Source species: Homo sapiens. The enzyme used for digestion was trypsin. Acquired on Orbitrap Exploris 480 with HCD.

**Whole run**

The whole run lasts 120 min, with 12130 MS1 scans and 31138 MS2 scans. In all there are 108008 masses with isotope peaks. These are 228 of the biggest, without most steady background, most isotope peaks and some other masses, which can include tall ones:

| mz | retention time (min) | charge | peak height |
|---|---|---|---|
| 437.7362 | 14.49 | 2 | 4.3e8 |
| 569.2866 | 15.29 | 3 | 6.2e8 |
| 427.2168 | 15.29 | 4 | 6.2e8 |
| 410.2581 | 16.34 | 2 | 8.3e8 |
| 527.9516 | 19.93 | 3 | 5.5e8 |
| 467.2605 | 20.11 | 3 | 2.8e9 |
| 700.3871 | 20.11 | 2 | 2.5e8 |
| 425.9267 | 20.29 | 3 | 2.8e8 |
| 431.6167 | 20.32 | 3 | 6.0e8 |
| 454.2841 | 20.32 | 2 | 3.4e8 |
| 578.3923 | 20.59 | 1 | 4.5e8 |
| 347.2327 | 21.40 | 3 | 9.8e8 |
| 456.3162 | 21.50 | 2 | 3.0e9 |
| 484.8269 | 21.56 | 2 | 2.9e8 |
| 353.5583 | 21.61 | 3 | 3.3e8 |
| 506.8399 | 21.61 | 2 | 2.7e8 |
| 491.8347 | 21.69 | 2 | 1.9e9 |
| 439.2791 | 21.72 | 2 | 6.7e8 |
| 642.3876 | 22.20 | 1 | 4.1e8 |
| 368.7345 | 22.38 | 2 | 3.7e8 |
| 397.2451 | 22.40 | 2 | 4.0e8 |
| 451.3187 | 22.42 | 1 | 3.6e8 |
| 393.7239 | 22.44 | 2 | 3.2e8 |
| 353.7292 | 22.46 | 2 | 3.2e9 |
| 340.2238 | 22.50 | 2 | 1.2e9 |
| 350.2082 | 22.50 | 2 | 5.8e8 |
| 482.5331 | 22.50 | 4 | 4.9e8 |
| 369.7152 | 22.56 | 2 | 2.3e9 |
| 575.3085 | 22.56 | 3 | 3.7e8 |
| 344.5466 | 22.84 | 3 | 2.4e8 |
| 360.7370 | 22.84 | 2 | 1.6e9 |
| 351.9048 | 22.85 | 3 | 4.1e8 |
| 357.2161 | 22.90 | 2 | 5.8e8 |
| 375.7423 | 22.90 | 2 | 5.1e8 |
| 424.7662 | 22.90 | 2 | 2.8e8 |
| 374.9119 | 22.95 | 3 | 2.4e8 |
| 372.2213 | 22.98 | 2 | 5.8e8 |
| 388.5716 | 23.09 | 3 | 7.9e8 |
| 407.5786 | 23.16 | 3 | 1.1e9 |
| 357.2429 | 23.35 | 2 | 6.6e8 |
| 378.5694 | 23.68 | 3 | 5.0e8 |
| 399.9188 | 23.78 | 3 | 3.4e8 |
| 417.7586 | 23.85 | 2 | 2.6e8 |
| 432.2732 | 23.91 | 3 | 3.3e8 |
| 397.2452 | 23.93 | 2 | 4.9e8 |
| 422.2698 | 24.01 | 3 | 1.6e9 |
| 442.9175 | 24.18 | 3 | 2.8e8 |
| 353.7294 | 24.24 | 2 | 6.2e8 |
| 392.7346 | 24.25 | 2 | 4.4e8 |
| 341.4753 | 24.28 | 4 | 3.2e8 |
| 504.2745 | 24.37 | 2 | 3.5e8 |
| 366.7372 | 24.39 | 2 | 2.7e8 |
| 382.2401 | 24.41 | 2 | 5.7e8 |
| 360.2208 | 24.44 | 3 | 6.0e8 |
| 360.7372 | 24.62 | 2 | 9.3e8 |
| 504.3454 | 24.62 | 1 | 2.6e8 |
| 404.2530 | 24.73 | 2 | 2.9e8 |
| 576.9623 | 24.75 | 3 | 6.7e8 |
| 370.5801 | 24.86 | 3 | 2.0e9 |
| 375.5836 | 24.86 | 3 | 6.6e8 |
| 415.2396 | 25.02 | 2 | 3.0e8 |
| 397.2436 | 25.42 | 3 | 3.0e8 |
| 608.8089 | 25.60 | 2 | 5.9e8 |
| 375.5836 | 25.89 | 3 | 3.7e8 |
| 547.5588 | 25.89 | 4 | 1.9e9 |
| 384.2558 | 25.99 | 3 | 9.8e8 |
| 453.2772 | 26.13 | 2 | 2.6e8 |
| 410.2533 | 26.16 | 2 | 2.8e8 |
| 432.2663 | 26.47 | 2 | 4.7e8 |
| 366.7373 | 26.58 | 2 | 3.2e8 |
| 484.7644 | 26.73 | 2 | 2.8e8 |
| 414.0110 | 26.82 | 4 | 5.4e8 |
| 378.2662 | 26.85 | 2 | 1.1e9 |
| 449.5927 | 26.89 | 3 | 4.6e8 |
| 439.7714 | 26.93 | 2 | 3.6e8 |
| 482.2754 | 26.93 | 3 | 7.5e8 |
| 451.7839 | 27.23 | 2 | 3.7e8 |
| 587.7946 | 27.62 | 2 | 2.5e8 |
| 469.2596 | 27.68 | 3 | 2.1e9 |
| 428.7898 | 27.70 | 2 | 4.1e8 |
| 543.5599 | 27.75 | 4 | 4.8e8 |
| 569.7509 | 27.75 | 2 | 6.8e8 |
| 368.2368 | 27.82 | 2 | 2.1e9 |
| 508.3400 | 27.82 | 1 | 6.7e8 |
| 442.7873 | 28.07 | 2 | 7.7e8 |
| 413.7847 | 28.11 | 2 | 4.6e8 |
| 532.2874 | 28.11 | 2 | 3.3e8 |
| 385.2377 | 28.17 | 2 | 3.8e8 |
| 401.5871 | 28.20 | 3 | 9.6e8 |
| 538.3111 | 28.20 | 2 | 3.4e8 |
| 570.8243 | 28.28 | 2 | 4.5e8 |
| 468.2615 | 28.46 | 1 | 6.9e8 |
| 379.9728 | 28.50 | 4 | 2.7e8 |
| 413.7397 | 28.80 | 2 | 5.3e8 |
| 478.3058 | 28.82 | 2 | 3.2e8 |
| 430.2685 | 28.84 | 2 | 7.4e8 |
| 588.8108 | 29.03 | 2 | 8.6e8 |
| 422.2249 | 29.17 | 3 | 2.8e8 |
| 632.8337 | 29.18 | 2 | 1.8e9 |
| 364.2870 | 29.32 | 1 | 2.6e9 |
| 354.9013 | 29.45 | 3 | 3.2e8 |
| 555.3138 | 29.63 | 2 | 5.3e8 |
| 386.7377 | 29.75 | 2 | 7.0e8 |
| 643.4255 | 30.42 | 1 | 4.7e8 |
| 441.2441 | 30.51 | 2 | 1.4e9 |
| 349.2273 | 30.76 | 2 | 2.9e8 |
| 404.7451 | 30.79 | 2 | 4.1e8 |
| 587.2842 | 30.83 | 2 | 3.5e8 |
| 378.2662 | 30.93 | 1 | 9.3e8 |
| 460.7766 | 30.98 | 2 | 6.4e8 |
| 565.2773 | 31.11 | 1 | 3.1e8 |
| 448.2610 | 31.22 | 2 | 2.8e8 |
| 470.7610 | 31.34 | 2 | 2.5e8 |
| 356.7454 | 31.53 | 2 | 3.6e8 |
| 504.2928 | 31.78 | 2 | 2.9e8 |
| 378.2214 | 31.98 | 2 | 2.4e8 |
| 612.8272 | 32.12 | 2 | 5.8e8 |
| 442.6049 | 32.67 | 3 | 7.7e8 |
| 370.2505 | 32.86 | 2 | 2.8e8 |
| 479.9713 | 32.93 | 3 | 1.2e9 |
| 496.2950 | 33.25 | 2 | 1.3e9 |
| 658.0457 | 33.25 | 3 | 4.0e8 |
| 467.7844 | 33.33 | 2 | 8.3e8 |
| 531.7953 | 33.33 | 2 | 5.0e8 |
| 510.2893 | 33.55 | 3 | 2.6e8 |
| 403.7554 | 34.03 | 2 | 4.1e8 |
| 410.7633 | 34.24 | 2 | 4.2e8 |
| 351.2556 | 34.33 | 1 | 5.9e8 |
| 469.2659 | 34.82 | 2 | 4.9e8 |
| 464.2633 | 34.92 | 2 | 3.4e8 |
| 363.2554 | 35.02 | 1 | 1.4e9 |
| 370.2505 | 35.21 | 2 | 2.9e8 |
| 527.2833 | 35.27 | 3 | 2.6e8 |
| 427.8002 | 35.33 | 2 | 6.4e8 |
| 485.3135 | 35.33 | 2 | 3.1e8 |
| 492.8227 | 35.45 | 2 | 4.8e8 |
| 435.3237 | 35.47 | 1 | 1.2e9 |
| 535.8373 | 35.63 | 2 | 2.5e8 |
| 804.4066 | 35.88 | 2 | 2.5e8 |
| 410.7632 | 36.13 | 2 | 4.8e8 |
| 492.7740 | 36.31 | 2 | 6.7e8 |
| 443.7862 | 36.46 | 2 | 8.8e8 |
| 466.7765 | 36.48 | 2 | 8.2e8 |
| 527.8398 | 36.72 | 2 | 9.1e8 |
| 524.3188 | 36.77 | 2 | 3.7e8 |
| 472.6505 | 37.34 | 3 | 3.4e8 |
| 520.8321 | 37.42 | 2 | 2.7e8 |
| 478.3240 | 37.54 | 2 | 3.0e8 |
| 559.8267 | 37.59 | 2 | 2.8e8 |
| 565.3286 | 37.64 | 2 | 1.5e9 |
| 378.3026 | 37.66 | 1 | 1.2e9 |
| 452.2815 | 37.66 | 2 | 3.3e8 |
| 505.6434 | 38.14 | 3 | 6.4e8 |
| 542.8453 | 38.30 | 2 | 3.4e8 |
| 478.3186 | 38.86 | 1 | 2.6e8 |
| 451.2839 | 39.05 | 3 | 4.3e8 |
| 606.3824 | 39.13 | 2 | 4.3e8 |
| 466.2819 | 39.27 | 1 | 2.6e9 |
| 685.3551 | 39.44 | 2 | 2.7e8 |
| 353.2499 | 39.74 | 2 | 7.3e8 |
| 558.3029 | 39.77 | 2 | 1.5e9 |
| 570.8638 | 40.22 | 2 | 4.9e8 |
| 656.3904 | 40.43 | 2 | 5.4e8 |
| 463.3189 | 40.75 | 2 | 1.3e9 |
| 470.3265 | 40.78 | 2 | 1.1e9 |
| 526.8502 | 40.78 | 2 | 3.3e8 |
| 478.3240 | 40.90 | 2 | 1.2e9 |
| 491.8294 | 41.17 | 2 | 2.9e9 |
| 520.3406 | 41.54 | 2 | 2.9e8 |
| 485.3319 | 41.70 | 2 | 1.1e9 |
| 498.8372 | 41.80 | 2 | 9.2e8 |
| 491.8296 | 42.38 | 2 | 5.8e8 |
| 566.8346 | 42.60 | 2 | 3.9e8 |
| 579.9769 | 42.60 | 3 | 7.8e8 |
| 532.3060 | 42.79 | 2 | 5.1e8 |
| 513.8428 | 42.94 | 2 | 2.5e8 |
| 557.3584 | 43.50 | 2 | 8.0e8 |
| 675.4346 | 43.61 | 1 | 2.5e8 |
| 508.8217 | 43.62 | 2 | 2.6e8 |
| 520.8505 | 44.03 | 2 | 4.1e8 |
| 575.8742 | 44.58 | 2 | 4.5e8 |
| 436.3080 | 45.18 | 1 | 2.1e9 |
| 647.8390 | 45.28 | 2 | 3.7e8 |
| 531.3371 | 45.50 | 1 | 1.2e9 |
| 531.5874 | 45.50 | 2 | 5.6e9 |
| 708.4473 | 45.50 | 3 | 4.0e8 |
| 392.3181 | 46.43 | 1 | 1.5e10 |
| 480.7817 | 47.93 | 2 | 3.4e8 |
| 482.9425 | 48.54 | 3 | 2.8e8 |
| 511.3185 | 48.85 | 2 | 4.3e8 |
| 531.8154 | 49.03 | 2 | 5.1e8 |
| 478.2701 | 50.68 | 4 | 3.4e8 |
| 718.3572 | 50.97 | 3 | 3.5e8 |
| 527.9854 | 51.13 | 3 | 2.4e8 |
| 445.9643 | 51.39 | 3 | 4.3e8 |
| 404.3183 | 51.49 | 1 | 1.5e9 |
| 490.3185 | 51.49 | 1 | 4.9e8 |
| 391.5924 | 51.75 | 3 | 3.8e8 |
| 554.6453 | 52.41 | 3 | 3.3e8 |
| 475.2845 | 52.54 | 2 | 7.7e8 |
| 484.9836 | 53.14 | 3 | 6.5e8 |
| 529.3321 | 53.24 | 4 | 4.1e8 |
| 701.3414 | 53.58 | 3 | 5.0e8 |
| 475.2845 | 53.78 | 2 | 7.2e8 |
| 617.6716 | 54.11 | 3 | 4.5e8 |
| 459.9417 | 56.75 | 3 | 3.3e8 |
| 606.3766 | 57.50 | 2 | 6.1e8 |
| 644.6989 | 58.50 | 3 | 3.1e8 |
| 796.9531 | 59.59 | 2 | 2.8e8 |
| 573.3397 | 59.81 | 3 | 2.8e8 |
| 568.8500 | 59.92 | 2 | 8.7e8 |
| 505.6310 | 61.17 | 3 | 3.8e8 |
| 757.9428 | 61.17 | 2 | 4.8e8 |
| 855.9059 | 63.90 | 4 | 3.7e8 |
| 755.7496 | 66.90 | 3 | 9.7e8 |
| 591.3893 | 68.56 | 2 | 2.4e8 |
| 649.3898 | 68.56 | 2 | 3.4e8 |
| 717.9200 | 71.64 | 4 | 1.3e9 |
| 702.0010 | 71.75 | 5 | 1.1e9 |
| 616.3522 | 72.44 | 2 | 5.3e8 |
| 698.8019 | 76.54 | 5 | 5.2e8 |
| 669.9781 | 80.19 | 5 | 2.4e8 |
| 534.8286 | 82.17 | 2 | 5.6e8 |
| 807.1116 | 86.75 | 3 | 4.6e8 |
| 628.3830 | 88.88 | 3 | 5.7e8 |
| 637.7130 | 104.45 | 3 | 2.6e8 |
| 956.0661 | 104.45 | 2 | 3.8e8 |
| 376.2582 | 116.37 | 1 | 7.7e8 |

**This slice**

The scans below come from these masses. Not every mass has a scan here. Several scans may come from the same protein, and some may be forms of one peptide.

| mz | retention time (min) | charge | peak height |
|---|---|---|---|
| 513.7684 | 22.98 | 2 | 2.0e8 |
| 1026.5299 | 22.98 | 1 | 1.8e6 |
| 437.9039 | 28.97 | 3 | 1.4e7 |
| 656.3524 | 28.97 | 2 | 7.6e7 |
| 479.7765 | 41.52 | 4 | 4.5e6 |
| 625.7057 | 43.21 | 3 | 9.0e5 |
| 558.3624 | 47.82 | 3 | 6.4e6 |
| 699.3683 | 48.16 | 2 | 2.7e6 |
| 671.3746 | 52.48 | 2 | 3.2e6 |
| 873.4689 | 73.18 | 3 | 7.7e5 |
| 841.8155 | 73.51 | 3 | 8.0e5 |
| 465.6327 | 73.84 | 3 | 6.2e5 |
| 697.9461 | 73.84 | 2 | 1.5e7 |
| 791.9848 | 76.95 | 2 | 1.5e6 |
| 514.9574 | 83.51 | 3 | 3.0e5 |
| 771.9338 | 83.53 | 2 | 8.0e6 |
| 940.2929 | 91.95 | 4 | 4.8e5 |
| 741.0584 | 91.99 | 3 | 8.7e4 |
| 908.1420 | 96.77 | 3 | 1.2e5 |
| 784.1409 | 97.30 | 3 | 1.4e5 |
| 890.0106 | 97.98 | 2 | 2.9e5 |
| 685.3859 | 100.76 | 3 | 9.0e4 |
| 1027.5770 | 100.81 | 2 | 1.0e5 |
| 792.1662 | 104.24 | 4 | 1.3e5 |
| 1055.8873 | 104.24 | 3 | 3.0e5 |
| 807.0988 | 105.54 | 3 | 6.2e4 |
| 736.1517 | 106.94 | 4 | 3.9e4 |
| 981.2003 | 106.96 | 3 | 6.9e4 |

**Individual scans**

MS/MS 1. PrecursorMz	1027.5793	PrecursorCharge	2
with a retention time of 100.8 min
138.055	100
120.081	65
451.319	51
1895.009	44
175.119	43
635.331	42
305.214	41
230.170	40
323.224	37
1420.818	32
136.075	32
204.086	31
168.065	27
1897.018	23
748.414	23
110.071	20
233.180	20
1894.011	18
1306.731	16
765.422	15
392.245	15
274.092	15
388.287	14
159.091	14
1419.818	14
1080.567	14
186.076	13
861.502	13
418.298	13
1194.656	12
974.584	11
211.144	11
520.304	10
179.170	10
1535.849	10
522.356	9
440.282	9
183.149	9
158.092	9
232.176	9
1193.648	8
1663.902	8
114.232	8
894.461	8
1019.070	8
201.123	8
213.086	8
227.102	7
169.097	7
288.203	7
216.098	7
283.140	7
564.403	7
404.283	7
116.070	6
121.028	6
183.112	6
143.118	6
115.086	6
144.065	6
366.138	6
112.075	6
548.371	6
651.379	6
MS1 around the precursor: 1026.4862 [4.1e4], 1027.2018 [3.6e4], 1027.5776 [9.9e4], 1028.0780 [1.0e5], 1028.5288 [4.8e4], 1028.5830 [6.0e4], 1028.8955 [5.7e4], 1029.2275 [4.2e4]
Ranking:
1) [TMTpro]-SQDILLSVENTVIYR	90%
Fragment assignments: 175.119 (y1), 651.379 (y5), 765.422 (y6), 894.461 (y7), 1080.567 (y9), 1193.648 (y10), 1306.731 (y11), 1419.818 (y12), 392.245 (b1), 520.304 (b2), 635.331 (b3), 748.414 (b4), 861.502 (b5), 974.584 (b6), 158.092 (y1-NH3), 1019.070 (p-NH3(2+)), 136.075 (immonium Y), 305.214 (tag ion), 1194.656 (y10 isotope)

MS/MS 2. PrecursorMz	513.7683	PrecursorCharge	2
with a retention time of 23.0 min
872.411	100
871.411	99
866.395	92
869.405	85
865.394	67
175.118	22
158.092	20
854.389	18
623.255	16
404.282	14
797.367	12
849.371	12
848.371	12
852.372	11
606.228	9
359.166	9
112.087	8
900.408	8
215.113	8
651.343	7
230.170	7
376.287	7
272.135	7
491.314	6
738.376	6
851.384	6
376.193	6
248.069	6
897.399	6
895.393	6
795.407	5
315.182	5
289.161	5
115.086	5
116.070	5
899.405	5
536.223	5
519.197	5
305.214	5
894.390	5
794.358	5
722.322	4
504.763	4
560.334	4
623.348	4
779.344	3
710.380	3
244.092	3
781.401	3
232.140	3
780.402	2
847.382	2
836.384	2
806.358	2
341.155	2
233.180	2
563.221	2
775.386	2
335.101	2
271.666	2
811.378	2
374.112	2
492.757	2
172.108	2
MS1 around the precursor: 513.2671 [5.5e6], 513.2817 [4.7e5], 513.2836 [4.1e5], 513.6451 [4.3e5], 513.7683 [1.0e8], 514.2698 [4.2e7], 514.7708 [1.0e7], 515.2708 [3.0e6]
Ranking:
1) [TMTpro]-VSC[Carbamidomethyl]SGGR	99%
Fragment assignments: 175.118 (y1), 232.140 (y2), 289.161 (y3), 376.193 (y4), 536.223 (y5), 623.255 (y6), 404.282 (b1), 491.314 (b2), 651.343 (b3), 738.376 (b4), 158.092 (y1-NH3), 215.113 (y2-NH3), 272.135 (y3-NH3), 359.166 (y4-NH3), 519.197 (y5-NH3), 606.228 (y6-NH3), 376.287 (a1), 623.348 (a3), 710.380 (a4), 504.763 (p-H2O(2+)), 335.101 (internal SC[Carbamidomethyl]S), 112.087 (immonium R-NH3), 305.214 (tag ion)

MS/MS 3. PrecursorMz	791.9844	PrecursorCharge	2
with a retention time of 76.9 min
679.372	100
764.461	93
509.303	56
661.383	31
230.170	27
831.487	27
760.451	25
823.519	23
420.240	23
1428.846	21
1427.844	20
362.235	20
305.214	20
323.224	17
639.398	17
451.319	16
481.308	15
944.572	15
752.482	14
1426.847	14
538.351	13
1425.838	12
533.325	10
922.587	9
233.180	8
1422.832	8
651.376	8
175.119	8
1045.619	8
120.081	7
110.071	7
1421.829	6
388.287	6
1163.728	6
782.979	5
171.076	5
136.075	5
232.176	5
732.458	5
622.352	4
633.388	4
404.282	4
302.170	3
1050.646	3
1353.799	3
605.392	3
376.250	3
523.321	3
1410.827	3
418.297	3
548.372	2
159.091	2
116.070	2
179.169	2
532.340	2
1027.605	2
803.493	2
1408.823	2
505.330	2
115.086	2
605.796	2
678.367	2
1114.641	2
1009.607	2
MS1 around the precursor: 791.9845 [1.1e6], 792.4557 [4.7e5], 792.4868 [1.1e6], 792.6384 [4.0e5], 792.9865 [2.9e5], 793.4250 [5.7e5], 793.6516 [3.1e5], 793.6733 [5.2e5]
Ranking:
1) [TMTpro]-N[Deamidated]LQVALTSK[TMTpro]	99%
Fragment assignments: 451.319 (y1), 538.351 (y2), 639.398 (y3), 752.482 (y4), 823.519 (y5), 922.587 (y6), 1050.646 (y7), 1163.728 (y8), 420.240 (b1), 533.325 (b2), 661.383 (b3), 760.451 (b4), 831.487 (b5), 944.572 (b6), 1045.619 (b7), 1027.605 (b7-H2O), 1114.641 (b8-H2O), 505.330 (a2), 633.388 (a3), 732.458 (a4), 803.493 (a5), 782.979 (p-H2O(2+)), 302.170 (internal LTS), 305.214 (tag ion)

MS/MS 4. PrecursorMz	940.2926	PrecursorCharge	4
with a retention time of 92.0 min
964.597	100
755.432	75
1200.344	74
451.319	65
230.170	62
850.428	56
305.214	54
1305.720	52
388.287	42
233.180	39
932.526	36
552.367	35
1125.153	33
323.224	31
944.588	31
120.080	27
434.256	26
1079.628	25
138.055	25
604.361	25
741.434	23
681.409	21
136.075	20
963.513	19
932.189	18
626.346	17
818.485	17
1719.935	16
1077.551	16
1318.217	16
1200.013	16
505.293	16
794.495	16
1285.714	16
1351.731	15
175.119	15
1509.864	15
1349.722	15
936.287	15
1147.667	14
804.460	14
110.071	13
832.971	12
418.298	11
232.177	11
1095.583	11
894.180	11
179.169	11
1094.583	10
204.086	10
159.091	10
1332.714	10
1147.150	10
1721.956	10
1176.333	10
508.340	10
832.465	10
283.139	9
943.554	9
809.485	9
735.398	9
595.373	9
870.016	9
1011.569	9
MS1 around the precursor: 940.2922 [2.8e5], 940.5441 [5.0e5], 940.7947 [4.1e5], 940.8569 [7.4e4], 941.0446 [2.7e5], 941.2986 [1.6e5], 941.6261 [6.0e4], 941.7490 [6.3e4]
Ranking:
1) [TMTpro]-EAVMDINK[TMTpro]PGPLFK[TMTpro]PEN[Deamidated]GLLETK[TMTpro]	98%
Fragment assignments: 451.319 (y1), 552.367 (y2), 681.409 (y3), 794.495 (y4), 964.597 (y6), 1079.628 (y7), 1305.720 (y9), 1125.153 (y15(2+)), 434.256 (b1), 505.293 (b2), 604.361 (b3), 735.398 (b4), 850.428 (b5), 963.513 (b6), 1077.551 (b7), 1509.864 (b8), 755.432 (b8(2+)), 832.465 (b10(2+)), 818.485 (b14(3+)), 932.189 (b17(3+)), 944.588 (internal PGPLFK[TMTpro]), 120.080 (immonium F), 305.214 (tag ion), 832.971 (b10(2+) isotope), 932.526 (b17(3+) isotope)

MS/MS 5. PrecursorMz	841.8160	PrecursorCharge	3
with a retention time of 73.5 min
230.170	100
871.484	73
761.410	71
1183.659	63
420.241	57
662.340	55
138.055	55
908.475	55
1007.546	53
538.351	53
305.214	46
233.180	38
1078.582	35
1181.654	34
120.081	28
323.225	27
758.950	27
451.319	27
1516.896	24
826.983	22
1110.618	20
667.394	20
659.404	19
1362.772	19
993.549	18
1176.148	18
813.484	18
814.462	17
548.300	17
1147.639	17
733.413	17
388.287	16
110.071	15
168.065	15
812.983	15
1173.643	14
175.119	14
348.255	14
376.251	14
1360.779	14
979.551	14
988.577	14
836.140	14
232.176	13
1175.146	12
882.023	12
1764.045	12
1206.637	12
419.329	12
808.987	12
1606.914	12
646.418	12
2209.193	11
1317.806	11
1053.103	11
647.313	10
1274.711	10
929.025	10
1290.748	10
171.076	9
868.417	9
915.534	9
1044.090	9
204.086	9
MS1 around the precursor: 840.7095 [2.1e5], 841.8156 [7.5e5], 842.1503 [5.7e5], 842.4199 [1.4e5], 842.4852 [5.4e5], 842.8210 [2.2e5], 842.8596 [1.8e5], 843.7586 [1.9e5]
Ranking: unassigned

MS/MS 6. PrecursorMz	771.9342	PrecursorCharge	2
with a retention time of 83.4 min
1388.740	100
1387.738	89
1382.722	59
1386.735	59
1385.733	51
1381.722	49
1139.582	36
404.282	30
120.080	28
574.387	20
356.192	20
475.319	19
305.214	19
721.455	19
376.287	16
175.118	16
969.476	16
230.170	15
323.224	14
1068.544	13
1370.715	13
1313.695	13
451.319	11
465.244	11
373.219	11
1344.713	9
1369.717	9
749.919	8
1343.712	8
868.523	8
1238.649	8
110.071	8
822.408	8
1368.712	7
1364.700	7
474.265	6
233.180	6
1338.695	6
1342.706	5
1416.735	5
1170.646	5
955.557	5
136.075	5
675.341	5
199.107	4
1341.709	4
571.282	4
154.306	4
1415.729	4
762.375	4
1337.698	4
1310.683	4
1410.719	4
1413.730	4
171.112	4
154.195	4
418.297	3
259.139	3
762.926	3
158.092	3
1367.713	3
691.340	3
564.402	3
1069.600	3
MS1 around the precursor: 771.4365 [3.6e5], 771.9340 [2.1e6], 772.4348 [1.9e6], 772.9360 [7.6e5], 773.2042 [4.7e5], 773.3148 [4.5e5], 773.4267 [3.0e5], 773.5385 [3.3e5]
Ranking:
1) [TMTpro]-VAVFFSNTPTR	99%
Fragment assignments: 175.118 (y1), 373.219 (y3), 474.265 (y4), 675.341 (y6), 822.408 (y7), 969.476 (y8), 1068.544 (y9), 1139.582 (y10), 404.282 (b1), 475.319 (b2), 574.387 (b3), 721.455 (b4), 868.523 (b5), 955.557 (b6), 1069.600 (b7), 1170.646 (b8), 158.092 (y1-NH3), 259.139 (y2-NH3), 356.192 (y3-NH3), 571.282 (y5-NH3), 376.287 (a1), 762.926 (p-H2O(2+)), 120.080 (immonium F), 305.214 (tag ion)

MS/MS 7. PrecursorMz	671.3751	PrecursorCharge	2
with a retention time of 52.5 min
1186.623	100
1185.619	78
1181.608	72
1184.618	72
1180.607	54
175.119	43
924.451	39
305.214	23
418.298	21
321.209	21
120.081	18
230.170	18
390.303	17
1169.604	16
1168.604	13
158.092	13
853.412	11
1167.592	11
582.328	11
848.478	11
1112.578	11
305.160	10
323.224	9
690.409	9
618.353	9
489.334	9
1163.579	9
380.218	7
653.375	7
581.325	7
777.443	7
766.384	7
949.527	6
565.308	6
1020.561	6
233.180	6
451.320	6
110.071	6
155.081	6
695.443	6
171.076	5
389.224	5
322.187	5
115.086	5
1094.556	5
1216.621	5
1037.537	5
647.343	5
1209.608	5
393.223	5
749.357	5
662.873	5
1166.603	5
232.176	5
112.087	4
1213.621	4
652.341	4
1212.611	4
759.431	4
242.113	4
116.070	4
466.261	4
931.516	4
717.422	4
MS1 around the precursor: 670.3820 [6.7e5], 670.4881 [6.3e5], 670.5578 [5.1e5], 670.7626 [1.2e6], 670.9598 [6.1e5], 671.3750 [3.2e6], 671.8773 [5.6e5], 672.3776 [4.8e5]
Ranking:
1) [TMTpro]-IASNSATAFR	99%
Fragment assignments: 175.119 (y1), 322.187 (y2), 393.223 (y3), 565.308 (y5), 652.341 (y6), 766.384 (y7), 853.412 (y8), 924.451 (y9), 418.298 (b1), 489.334 (b2), 690.409 (b4), 777.443 (b5), 848.478 (b6), 949.527 (b7), 1020.561 (b8), 158.092 (y1-NH3), 305.160 (y2-NH3), 749.357 (y7-NH3), 759.431 (b5-H2O), 931.516 (b7-H2O), 390.303 (a1), 112.087 (immonium R-NH3), 120.081 (immonium F), 305.214 (tag ion)

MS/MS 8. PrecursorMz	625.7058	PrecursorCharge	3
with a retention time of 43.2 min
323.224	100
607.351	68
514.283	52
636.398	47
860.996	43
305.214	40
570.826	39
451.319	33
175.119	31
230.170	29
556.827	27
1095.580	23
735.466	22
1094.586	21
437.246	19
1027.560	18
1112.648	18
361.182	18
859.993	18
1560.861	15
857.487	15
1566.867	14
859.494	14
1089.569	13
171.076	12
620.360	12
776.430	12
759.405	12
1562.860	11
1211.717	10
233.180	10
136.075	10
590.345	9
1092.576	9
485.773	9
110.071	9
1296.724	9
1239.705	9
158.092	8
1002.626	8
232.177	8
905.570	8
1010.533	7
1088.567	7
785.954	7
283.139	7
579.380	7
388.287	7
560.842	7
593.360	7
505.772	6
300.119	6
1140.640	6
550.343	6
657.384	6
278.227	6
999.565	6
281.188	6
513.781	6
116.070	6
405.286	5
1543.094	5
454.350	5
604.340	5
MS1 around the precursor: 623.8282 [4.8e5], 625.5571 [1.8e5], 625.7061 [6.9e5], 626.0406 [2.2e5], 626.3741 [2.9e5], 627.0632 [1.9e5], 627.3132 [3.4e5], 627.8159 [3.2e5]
Ranking:
1) [TMTpro]-RGNSGPPGIVGQK[TMTpro]	99%
Fragment assignments: 451.319 (y1), 579.380 (y2), 636.398 (y3), 735.466 (y4), 905.570 (y6), 1002.626 (y7), 550.343 (y8(2+)), 776.430 (b5), 437.246 (b6(2+)), 485.773 (b7(2+)), 1027.560 (b8), 514.283 (b8(2+)), 1140.640 (b9), 570.826 (b9(2+)), 1239.705 (b10), 620.360 (b10(2+)), 1296.724 (b11), 759.405 (b5-NH3), 1010.533 (b8-NH3), 505.772 (b8-NH3(2+)), 999.565 (a8), 1112.648 (a9), 1211.717 (a10), 305.214 (tag ion)

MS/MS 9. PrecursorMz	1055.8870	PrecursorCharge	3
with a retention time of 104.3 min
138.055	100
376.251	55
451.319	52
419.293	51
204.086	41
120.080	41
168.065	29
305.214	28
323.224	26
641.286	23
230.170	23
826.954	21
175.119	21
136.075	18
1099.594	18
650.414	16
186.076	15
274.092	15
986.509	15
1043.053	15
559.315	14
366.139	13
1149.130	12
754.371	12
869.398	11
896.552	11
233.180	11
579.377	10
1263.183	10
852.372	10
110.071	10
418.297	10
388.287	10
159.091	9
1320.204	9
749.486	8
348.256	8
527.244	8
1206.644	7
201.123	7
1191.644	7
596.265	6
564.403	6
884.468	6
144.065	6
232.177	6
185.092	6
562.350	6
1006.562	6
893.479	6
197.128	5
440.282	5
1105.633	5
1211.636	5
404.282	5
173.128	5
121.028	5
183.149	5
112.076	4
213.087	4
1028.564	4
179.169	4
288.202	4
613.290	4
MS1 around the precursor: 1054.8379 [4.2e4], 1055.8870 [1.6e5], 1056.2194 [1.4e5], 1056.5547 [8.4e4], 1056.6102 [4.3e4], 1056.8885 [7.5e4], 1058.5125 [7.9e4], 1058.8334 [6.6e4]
Ranking:
1) [TMTpro]-AC[Trioxidation]NLDVILGFDGSRDQNVFVAQK[TMTpro]	90%
Fragment assignments: 451.319 (y1), 579.377 (y2), 650.414 (y3), 749.486 (y4), 896.552 (y5), 826.954 (y12(2+)), 884.468 (y13(2+)), 986.509 (y15(2+)), 1043.053 (y16(2+)), 1099.594 (y17(2+)), 1149.130 (y18(2+)), 1206.644 (y19(2+)), 1263.183 (y20(2+)), 1320.204 (y21(2+)), 376.251 (b1), 527.244 (b2), 641.286 (b3), 754.371 (b4), 869.398 (b5), 562.350 (y2-NH3), 852.372 (b5-NH3), 348.256 (a1), 613.290 (a3), 120.080 (immonium F), 305.214 (tag ion)

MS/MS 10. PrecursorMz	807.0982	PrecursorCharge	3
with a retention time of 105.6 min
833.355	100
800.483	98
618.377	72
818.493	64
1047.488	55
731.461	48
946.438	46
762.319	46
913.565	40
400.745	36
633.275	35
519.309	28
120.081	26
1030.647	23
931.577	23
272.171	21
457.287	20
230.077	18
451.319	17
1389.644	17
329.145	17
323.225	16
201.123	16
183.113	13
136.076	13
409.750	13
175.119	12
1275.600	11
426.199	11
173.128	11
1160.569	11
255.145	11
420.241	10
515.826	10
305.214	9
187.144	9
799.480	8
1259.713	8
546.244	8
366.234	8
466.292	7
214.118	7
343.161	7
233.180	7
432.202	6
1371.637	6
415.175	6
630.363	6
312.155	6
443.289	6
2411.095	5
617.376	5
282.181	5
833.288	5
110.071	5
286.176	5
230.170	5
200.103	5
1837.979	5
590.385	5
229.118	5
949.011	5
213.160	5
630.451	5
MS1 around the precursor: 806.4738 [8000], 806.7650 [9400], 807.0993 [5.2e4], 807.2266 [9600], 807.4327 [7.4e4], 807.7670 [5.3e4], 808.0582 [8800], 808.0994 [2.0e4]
Ranking:
1) [TMTpro]-DVVLSIVNDLTIAESNC[Carbamidomethyl]PR	99%
Fragment assignments: 175.119 (y1), 272.171 (y2), 432.202 (y3), 546.244 (y4), 633.275 (y5), 762.319 (y6), 833.355 (y7), 946.438 (y8), 1047.488 (y9), 1160.569 (y10), 1275.600 (y11), 1389.644 (y12), 420.241 (b1), 519.309 (b2), 618.377 (b3), 731.461 (b4), 818.493 (b5), 931.577 (b6), 1030.647 (b7), 1259.713 (b9), 255.145 (y2-NH3), 415.175 (y3-NH3), 1371.637 (y12-H2O), 800.483 (b5-H2O), 913.565 (b6-H2O), 590.385 (a3), 173.128 (internal LS-CO), 183.113 (internal LS-H2O), 201.123 (internal LS), 213.160 (internal VL), 214.118 (internal VN), 229.118 (internal DL), 230.077 (internal ND), 286.176 (internal TIA), 329.145 (internal VND), 343.161 (internal NDL), 305.214 (tag ion)

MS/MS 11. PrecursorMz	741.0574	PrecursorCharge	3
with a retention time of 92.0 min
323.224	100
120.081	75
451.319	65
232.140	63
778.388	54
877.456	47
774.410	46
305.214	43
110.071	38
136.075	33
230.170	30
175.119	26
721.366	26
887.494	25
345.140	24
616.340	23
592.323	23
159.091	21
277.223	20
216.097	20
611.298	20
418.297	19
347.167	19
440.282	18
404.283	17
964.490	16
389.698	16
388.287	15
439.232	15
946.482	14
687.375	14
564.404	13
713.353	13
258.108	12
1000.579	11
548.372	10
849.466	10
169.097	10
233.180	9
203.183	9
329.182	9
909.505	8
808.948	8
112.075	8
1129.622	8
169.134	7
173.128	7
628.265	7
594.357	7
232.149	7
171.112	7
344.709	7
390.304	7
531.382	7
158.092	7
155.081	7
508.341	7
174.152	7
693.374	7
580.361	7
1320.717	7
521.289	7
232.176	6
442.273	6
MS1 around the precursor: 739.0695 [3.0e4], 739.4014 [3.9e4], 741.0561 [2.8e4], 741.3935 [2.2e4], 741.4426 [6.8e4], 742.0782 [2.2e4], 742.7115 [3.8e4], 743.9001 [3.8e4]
Ranking:
1) [TMTpro]-DTAEGVSQELISAGLVDGR	99%
Fragment assignments: 175.119 (y1), 232.140 (y2), 347.167 (y3), 616.340 (y6), 687.375 (y7), 774.410 (y8), 887.494 (y9), 1000.579 (y10), 1129.622 (y11), 521.289 (b2), 592.323 (b3), 721.366 (b4), 778.388 (b5), 877.456 (b6), 964.490 (b7), 158.092 (y1-NH3), 946.482 (b7-H2O), 693.374 (a4), 849.466 (a6), 216.097 (internal SAG), 258.108 (internal AEG), 329.182 (internal ISAG), 345.140 (internal SQE), 305.214 (tag ion)

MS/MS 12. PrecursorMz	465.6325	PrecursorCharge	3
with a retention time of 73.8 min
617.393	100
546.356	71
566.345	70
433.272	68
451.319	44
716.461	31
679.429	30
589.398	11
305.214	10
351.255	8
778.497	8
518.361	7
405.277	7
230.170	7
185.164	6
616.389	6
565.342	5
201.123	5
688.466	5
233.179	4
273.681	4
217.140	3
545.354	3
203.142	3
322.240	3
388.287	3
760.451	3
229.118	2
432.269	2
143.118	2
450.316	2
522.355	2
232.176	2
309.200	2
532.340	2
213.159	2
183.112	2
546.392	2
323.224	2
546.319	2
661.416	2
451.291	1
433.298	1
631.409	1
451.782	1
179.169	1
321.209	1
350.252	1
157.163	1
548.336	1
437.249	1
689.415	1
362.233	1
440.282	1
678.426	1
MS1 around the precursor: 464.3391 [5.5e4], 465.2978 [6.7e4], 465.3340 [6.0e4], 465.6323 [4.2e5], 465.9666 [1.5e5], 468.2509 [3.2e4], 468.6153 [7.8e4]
Ranking:
1) [TMTpro]-QLAVLDK[TMTpro]	99%
Fragment assignments: 451.319 (y1), 566.345 (y2), 679.429 (y3), 778.497 (y4), 433.272 (b1), 546.356 (b2), 617.393 (b3), 716.461 (b4), 548.336 (y2-H2O), 661.416 (y3-H2O), 405.277 (a1), 518.361 (a2), 589.398 (a3), 688.466 (a4), 185.164 (internal VL-CO), 201.123 (internal LD-CO), 213.159 (internal VL), 229.118 (internal LD), 305.214 (tag ion)

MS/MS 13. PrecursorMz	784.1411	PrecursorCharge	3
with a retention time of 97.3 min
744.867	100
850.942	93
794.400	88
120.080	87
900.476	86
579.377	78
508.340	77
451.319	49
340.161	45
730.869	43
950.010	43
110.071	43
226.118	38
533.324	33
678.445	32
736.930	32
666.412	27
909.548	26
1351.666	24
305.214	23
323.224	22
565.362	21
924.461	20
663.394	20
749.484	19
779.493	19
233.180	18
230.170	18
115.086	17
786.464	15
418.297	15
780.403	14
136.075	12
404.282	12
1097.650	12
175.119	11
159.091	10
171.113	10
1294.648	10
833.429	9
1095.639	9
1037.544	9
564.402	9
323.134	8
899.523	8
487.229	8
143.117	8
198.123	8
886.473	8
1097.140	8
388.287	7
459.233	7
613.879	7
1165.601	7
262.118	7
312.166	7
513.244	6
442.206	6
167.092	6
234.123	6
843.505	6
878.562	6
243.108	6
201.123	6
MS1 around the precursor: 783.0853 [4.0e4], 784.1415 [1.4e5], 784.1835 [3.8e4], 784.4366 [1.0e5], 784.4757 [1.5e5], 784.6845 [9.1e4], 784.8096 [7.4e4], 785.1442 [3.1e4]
Ranking:
1) [TMTpro]-LDQRVPQIAFVITGGK[TMTpro]	99%
Fragment assignments: 451.319 (y1), 508.340 (y2), 565.362 (y3), 666.412 (y4), 779.493 (y5), 878.562 (y6), 909.548 (y14(2+)), 418.297 (b1), 533.324 (b2), 663.394 (b9(2+)), 736.930 (b10(2+)), 786.464 (b11(2+)), 899.523 (b5-NH3), 120.080 (immonium F), 305.214 (tag ion)

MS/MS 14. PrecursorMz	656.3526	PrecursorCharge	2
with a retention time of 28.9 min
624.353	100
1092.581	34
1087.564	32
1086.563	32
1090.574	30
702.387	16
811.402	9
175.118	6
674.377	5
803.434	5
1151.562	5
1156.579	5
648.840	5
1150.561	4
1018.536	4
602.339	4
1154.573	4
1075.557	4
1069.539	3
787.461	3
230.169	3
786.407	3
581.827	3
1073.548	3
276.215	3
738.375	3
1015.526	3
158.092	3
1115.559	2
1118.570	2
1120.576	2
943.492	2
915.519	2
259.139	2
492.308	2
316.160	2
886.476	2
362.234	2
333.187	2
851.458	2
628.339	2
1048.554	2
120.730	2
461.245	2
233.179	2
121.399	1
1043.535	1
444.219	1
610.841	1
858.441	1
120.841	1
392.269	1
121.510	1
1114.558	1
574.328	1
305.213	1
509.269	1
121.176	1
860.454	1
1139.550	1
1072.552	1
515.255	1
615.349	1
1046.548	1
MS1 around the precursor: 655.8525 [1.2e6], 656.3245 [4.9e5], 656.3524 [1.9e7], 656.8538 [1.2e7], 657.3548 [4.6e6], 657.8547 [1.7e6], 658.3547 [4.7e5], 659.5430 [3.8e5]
Ranking:
1) [TMTpro]-GM[Oxidation]TQLQGTR	90%
Fragment assignments: 175.118 (y1), 333.187 (y3), 461.245 (y4), 574.328 (y5), 702.387 (y6), 803.434 (y7), 362.234 (b1), 509.269 (b2), 738.375 (b4), 851.458 (b5), 158.092 (y1-NH3), 259.139 (y2-NH3), 316.160 (y3-NH3), 444.219 (y4-NH3), 786.407 (y7-NH3), 886.476 (y8-CH4SO), 674.377 (b4-CH4SO), 787.461 (b5-CH4SO), 915.519 (b6-CH4SO), 1018.536 (b7-H2O), 624.353 (p-CH4SO(2+)), 305.213 (tag ion)

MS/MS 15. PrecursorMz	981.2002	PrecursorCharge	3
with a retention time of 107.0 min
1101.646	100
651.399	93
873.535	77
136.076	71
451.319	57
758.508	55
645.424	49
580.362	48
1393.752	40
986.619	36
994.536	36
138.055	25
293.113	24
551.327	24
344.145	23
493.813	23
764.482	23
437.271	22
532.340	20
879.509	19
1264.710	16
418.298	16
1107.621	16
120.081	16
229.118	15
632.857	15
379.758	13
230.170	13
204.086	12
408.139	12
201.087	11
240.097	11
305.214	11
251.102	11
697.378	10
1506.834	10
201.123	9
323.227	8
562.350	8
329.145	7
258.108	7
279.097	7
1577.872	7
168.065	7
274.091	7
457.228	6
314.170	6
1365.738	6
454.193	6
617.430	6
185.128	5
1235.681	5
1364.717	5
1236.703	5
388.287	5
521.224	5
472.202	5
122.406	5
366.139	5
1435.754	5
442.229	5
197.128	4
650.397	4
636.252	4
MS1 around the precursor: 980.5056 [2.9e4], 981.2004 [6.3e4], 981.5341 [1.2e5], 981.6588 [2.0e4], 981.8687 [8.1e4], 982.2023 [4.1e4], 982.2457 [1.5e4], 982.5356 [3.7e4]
Ranking:
1) [TMTpro]-LNLLDLDYELAEQLDN[Deamidated]IAEK[TMTpro]	99%
Fragment assignments: 451.319 (y1), 580.362 (y2), 651.399 (y3), 764.482 (y4), 879.509 (y5), 994.536 (y6), 1107.621 (y7), 1235.681 (y8), 1364.717 (y9), 1435.754 (y10), 418.298 (b1), 532.340 (b2), 645.424 (b3), 758.508 (b4), 873.535 (b5), 986.619 (b6), 1101.646 (b7), 1264.710 (b8), 1393.752 (b9), 1506.834 (b10), 1577.872 (b11), 562.350 (y2-H2O), 617.430 (a3), 185.128 (internal LA), 201.087 (internal AE), 201.123 (internal LD-CO), 229.118 (internal LD), 240.097 (internal EQ-H2O), 251.102 (internal DY-CO), 258.108 (internal EQ), 279.097 (internal DY), 293.113 (internal YE), 314.170 (internal ELA), 329.145 (internal AEQ), 344.145 (internal DLD), 408.139 (internal DYE), 442.229 (internal LAEQ), 457.228 (internal LDLD), 472.202 (internal QLDN[Deamidated]), 521.224 (internal LDYE), 136.076 (immonium Y), 305.214 (tag ion)

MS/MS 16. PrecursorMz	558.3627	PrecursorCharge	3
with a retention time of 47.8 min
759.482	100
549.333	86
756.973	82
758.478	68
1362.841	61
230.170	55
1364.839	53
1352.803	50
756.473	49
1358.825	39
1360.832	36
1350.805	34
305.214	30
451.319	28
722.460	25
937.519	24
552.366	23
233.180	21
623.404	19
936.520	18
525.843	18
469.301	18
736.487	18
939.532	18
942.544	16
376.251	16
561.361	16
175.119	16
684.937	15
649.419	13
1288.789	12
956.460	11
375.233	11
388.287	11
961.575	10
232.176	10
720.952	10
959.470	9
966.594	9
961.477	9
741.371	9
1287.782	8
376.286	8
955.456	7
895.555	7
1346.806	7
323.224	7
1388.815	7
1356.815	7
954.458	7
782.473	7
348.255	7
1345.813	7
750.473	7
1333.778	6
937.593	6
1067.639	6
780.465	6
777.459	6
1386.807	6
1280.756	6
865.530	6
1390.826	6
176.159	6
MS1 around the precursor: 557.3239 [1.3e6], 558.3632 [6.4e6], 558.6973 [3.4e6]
Ranking:
1) [TMTpro]-AK[TMTpro]ELATK[TMTpro]	90%
Fragment assignments: 451.319 (y1), 552.366 (y2), 623.404 (y3), 736.487 (y4), 865.530 (y5), 649.419 (y6(2+)), 376.251 (b1), 937.593 (b3), 469.301 (b3(2+)), 525.843 (b4(2+)), 561.361 (b5(2+)), 348.255 (a1), 305.214 (tag ion)

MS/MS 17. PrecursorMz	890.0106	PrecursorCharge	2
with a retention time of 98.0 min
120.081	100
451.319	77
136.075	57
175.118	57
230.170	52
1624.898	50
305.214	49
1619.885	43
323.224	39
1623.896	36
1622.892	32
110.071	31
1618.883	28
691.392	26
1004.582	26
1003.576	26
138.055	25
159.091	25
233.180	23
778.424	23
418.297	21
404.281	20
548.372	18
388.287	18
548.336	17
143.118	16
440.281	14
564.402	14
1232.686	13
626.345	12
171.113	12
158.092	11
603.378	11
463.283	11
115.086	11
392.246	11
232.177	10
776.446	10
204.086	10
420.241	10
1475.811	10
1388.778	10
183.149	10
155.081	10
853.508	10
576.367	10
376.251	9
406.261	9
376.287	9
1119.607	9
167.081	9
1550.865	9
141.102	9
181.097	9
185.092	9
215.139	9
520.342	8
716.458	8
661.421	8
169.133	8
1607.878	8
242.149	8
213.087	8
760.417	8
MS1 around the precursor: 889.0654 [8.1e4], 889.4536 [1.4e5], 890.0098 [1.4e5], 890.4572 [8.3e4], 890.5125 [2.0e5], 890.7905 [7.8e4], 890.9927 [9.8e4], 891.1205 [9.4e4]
Ranking:
1) [TMTpro]-SGVLDESTIATILR	75%
Fragment assignments: 175.118 (y1), 1003.576 (y9), 392.246 (b1), 548.336 (b3), 661.421 (b4), 776.446 (b5), 158.092 (y1-NH3), 520.342 (a3), 305.214 (tag ion), 1004.582 (y9 isotope)

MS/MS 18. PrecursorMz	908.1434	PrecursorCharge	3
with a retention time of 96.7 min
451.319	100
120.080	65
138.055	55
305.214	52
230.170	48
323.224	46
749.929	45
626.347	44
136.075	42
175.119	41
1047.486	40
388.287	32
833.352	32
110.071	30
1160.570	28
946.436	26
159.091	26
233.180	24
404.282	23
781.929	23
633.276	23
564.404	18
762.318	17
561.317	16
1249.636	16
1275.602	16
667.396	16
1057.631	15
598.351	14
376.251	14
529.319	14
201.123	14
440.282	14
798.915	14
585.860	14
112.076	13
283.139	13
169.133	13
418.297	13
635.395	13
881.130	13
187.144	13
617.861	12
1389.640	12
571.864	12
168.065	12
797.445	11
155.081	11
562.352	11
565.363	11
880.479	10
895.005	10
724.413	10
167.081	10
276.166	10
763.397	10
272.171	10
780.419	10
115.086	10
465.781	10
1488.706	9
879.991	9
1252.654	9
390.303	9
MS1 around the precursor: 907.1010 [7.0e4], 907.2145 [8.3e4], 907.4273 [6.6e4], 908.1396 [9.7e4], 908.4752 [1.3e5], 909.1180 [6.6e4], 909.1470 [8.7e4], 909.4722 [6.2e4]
Compared with scan 10, this peptide measures about 303.14 Da heavier. The peaks in common include scan 10's y5, y6, y7, y8, y9, y10, y11 and y12.
Ranking:
1) [TMTpro]-M[Oxidation]RDVVLSIVNDLTIAESNC[Carbamidomethyl]PR	99%
Fragment assignments: 175.119 (y1), 272.171 (y2), 633.276 (y5), 762.318 (y6), 833.352 (y7), 946.436 (y8), 1047.486 (y9), 1160.570 (y10), 1275.602 (y11), 1389.640 (y12), 1488.706 (y13), 561.317 (b7(2+)), 617.861 (b8(2+)), 667.396 (b9(2+)), 724.413 (b10(2+)), 781.929 (b11(2+)), 1057.631 (b7-CH4SO), 879.991 (b13-H2O(2+)), 880.479 (b13-NH3(2+)), 305.214 (tag ion)

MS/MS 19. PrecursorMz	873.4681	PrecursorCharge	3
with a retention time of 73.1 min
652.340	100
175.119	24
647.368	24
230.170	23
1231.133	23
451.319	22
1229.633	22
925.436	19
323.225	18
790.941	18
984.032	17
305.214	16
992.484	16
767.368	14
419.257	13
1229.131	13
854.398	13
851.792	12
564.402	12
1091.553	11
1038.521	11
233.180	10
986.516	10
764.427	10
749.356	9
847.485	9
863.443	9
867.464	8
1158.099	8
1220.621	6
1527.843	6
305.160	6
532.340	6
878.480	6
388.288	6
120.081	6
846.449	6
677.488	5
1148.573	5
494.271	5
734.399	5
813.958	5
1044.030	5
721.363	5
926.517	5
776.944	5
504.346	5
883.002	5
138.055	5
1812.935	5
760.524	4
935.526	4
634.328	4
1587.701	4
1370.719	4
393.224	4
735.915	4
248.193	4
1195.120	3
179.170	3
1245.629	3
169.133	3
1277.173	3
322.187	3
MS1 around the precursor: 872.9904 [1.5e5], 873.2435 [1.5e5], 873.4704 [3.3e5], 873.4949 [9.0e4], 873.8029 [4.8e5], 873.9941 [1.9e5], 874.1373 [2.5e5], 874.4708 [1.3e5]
Relative to scan 7, this peptide measures about 1276.65 Da heavier. The peaks in common include scan 7's y1, y2, y3 and y6.
Ranking:
1) [TMTpro]-NIDSEEVGK[TMTpro]IASN[Deamidated]SATAFR	99%
Fragment assignments: 175.119 (y1), 322.187 (y2), 393.224 (y3), 494.271 (y4), 652.340 (y6), 767.368 (y7), 854.398 (y8), 925.436 (y9), 1038.521 (y10), 735.915 (y11(2+)), 1527.843 (y12), 764.427 (y12(2+)), 813.958 (y13(2+)), 878.480 (y14(2+)), 986.516 (y16(2+)), 1044.030 (y17(2+)), 419.257 (b1), 532.340 (b2), 647.368 (b3), 734.399 (b4), 863.443 (b5), 992.484 (b6), 1091.553 (b7), 1148.573 (b8), 790.941 (b9(2+)), 847.485 (b10(2+)), 883.002 (b11(2+)), 926.517 (b12(2+)), 984.032 (b13(2+)), 305.160 (y2-NH3), 634.328 (y6-H2O), 749.356 (y7-H2O), 504.346 (a2), 867.464 (p-H2O(3+)), 120.081 (immonium F), 305.214 (tag ion)

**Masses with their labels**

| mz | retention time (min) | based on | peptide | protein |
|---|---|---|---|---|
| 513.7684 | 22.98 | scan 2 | [TMTpro]-VSC[Carbamidomethyl]SGGR | COL6A3 |
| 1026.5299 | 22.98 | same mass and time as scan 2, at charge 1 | [TMTpro]-VSC[Carbamidomethyl]SGGR | COL6A3 |
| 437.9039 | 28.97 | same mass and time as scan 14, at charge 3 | [TMTpro]-GM[Oxidation]TQLQGTR | COL6A3 |
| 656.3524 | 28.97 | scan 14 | [TMTpro]-GM[Oxidation]TQLQGTR | COL6A3 |
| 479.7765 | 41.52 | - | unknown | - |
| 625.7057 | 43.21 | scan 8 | [TMTpro]-RGNSGPPGIVGQK[TMTpro] | COL6A3 |
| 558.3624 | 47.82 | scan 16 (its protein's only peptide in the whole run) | [TMTpro]-AK[TMTpro]ELATK[TMTpro] | RPL7A (rests on one peptide) |
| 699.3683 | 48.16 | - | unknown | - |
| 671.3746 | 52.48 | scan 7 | [TMTpro]-IASNSATAFR | COL6A3 |
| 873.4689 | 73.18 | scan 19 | [TMTpro]-NIDSEEVGK[TMTpro]IASN[Deamidated]SATAFR | COL6A3 |
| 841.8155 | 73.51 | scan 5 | unknown | - |
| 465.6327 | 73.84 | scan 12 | [TMTpro]-QLAVLDK[TMTpro] | PROS1 |
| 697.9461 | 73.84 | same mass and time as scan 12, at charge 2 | [TMTpro]-QLAVLDK[TMTpro] | PROS1 |
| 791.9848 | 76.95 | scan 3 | [TMTpro]-N[Deamidated]LQVALTSK[TMTpro] | COL6A3 |
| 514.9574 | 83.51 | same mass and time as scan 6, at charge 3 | [TMTpro]-VAVFFSNTPTR | COL6A3 |
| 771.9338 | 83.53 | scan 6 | [TMTpro]-VAVFFSNTPTR | COL6A3 |
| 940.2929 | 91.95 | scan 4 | [TMTpro]-EAVMDINK[TMTpro]PGPLFK[TMTpro]PEN[Deamidated]GLLETK[TMTpro] | PROS1 |
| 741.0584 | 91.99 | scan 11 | [TMTpro]-DTAEGVSQELISAGLVDGR | OXSR1 |
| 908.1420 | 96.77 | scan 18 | [TMTpro]-M[Oxidation]RDVVLSIVNDLTIAESNC[Carbamidomethyl]PR | COL6A3 |
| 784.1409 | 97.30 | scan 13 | [TMTpro]-LDQRVPQIAFVITGGK[TMTpro] | COL6A3 |
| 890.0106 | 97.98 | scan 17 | [TMTpro]-SGVLDESTIATILR (uncertain) | OXSR1, if the peptide is right |
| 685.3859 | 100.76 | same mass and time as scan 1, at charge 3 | [TMTpro]-SQDILLSVENTVIYR | PROS1 |
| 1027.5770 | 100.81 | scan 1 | [TMTpro]-SQDILLSVENTVIYR | PROS1 |
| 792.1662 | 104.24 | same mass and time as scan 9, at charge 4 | [TMTpro]-AC[Trioxidation]NLDVILGFDGSRDQNVFVAQK[TMTpro] | COL6A3 |
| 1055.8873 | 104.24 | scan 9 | [TMTpro]-AC[Trioxidation]NLDVILGFDGSRDQNVFVAQK[TMTpro] | COL6A3 |
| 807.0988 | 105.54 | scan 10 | [TMTpro]-DVVLSIVNDLTIAESNC[Carbamidomethyl]PR | COL6A3 |
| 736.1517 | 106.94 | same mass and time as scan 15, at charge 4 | [TMTpro]-LNLLDLDYELAEQLDN[Deamidated]IAEK[TMTpro] | COL6A3 |
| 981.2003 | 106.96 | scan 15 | [TMTpro]-LNLLDLDYELAEQLDN[Deamidated]IAEK[TMTpro] | COL6A3 |

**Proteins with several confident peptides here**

- Scans 1, 4 and 12: 3 peptides of Vitamin K-dependent protein S (PROS1, P07225). These scans cover residues 402-424, 547-561 and 603-609 of its 676 residues.
- Scans 2, 3, 6, 7, 8, 9, 10, 13, 14, 15, 18 and 19: 12 peptides of Collagen alpha-3(VI) chain (COL6A3, P12111). These scans cover residues 1739-1754, 1780-1798, 1834-1856, 1875-1881, 2008-2027, 2343-2355, 2421-2441, 2475-2483, 2511-2521 and 2705-2713 of its 3177 residues.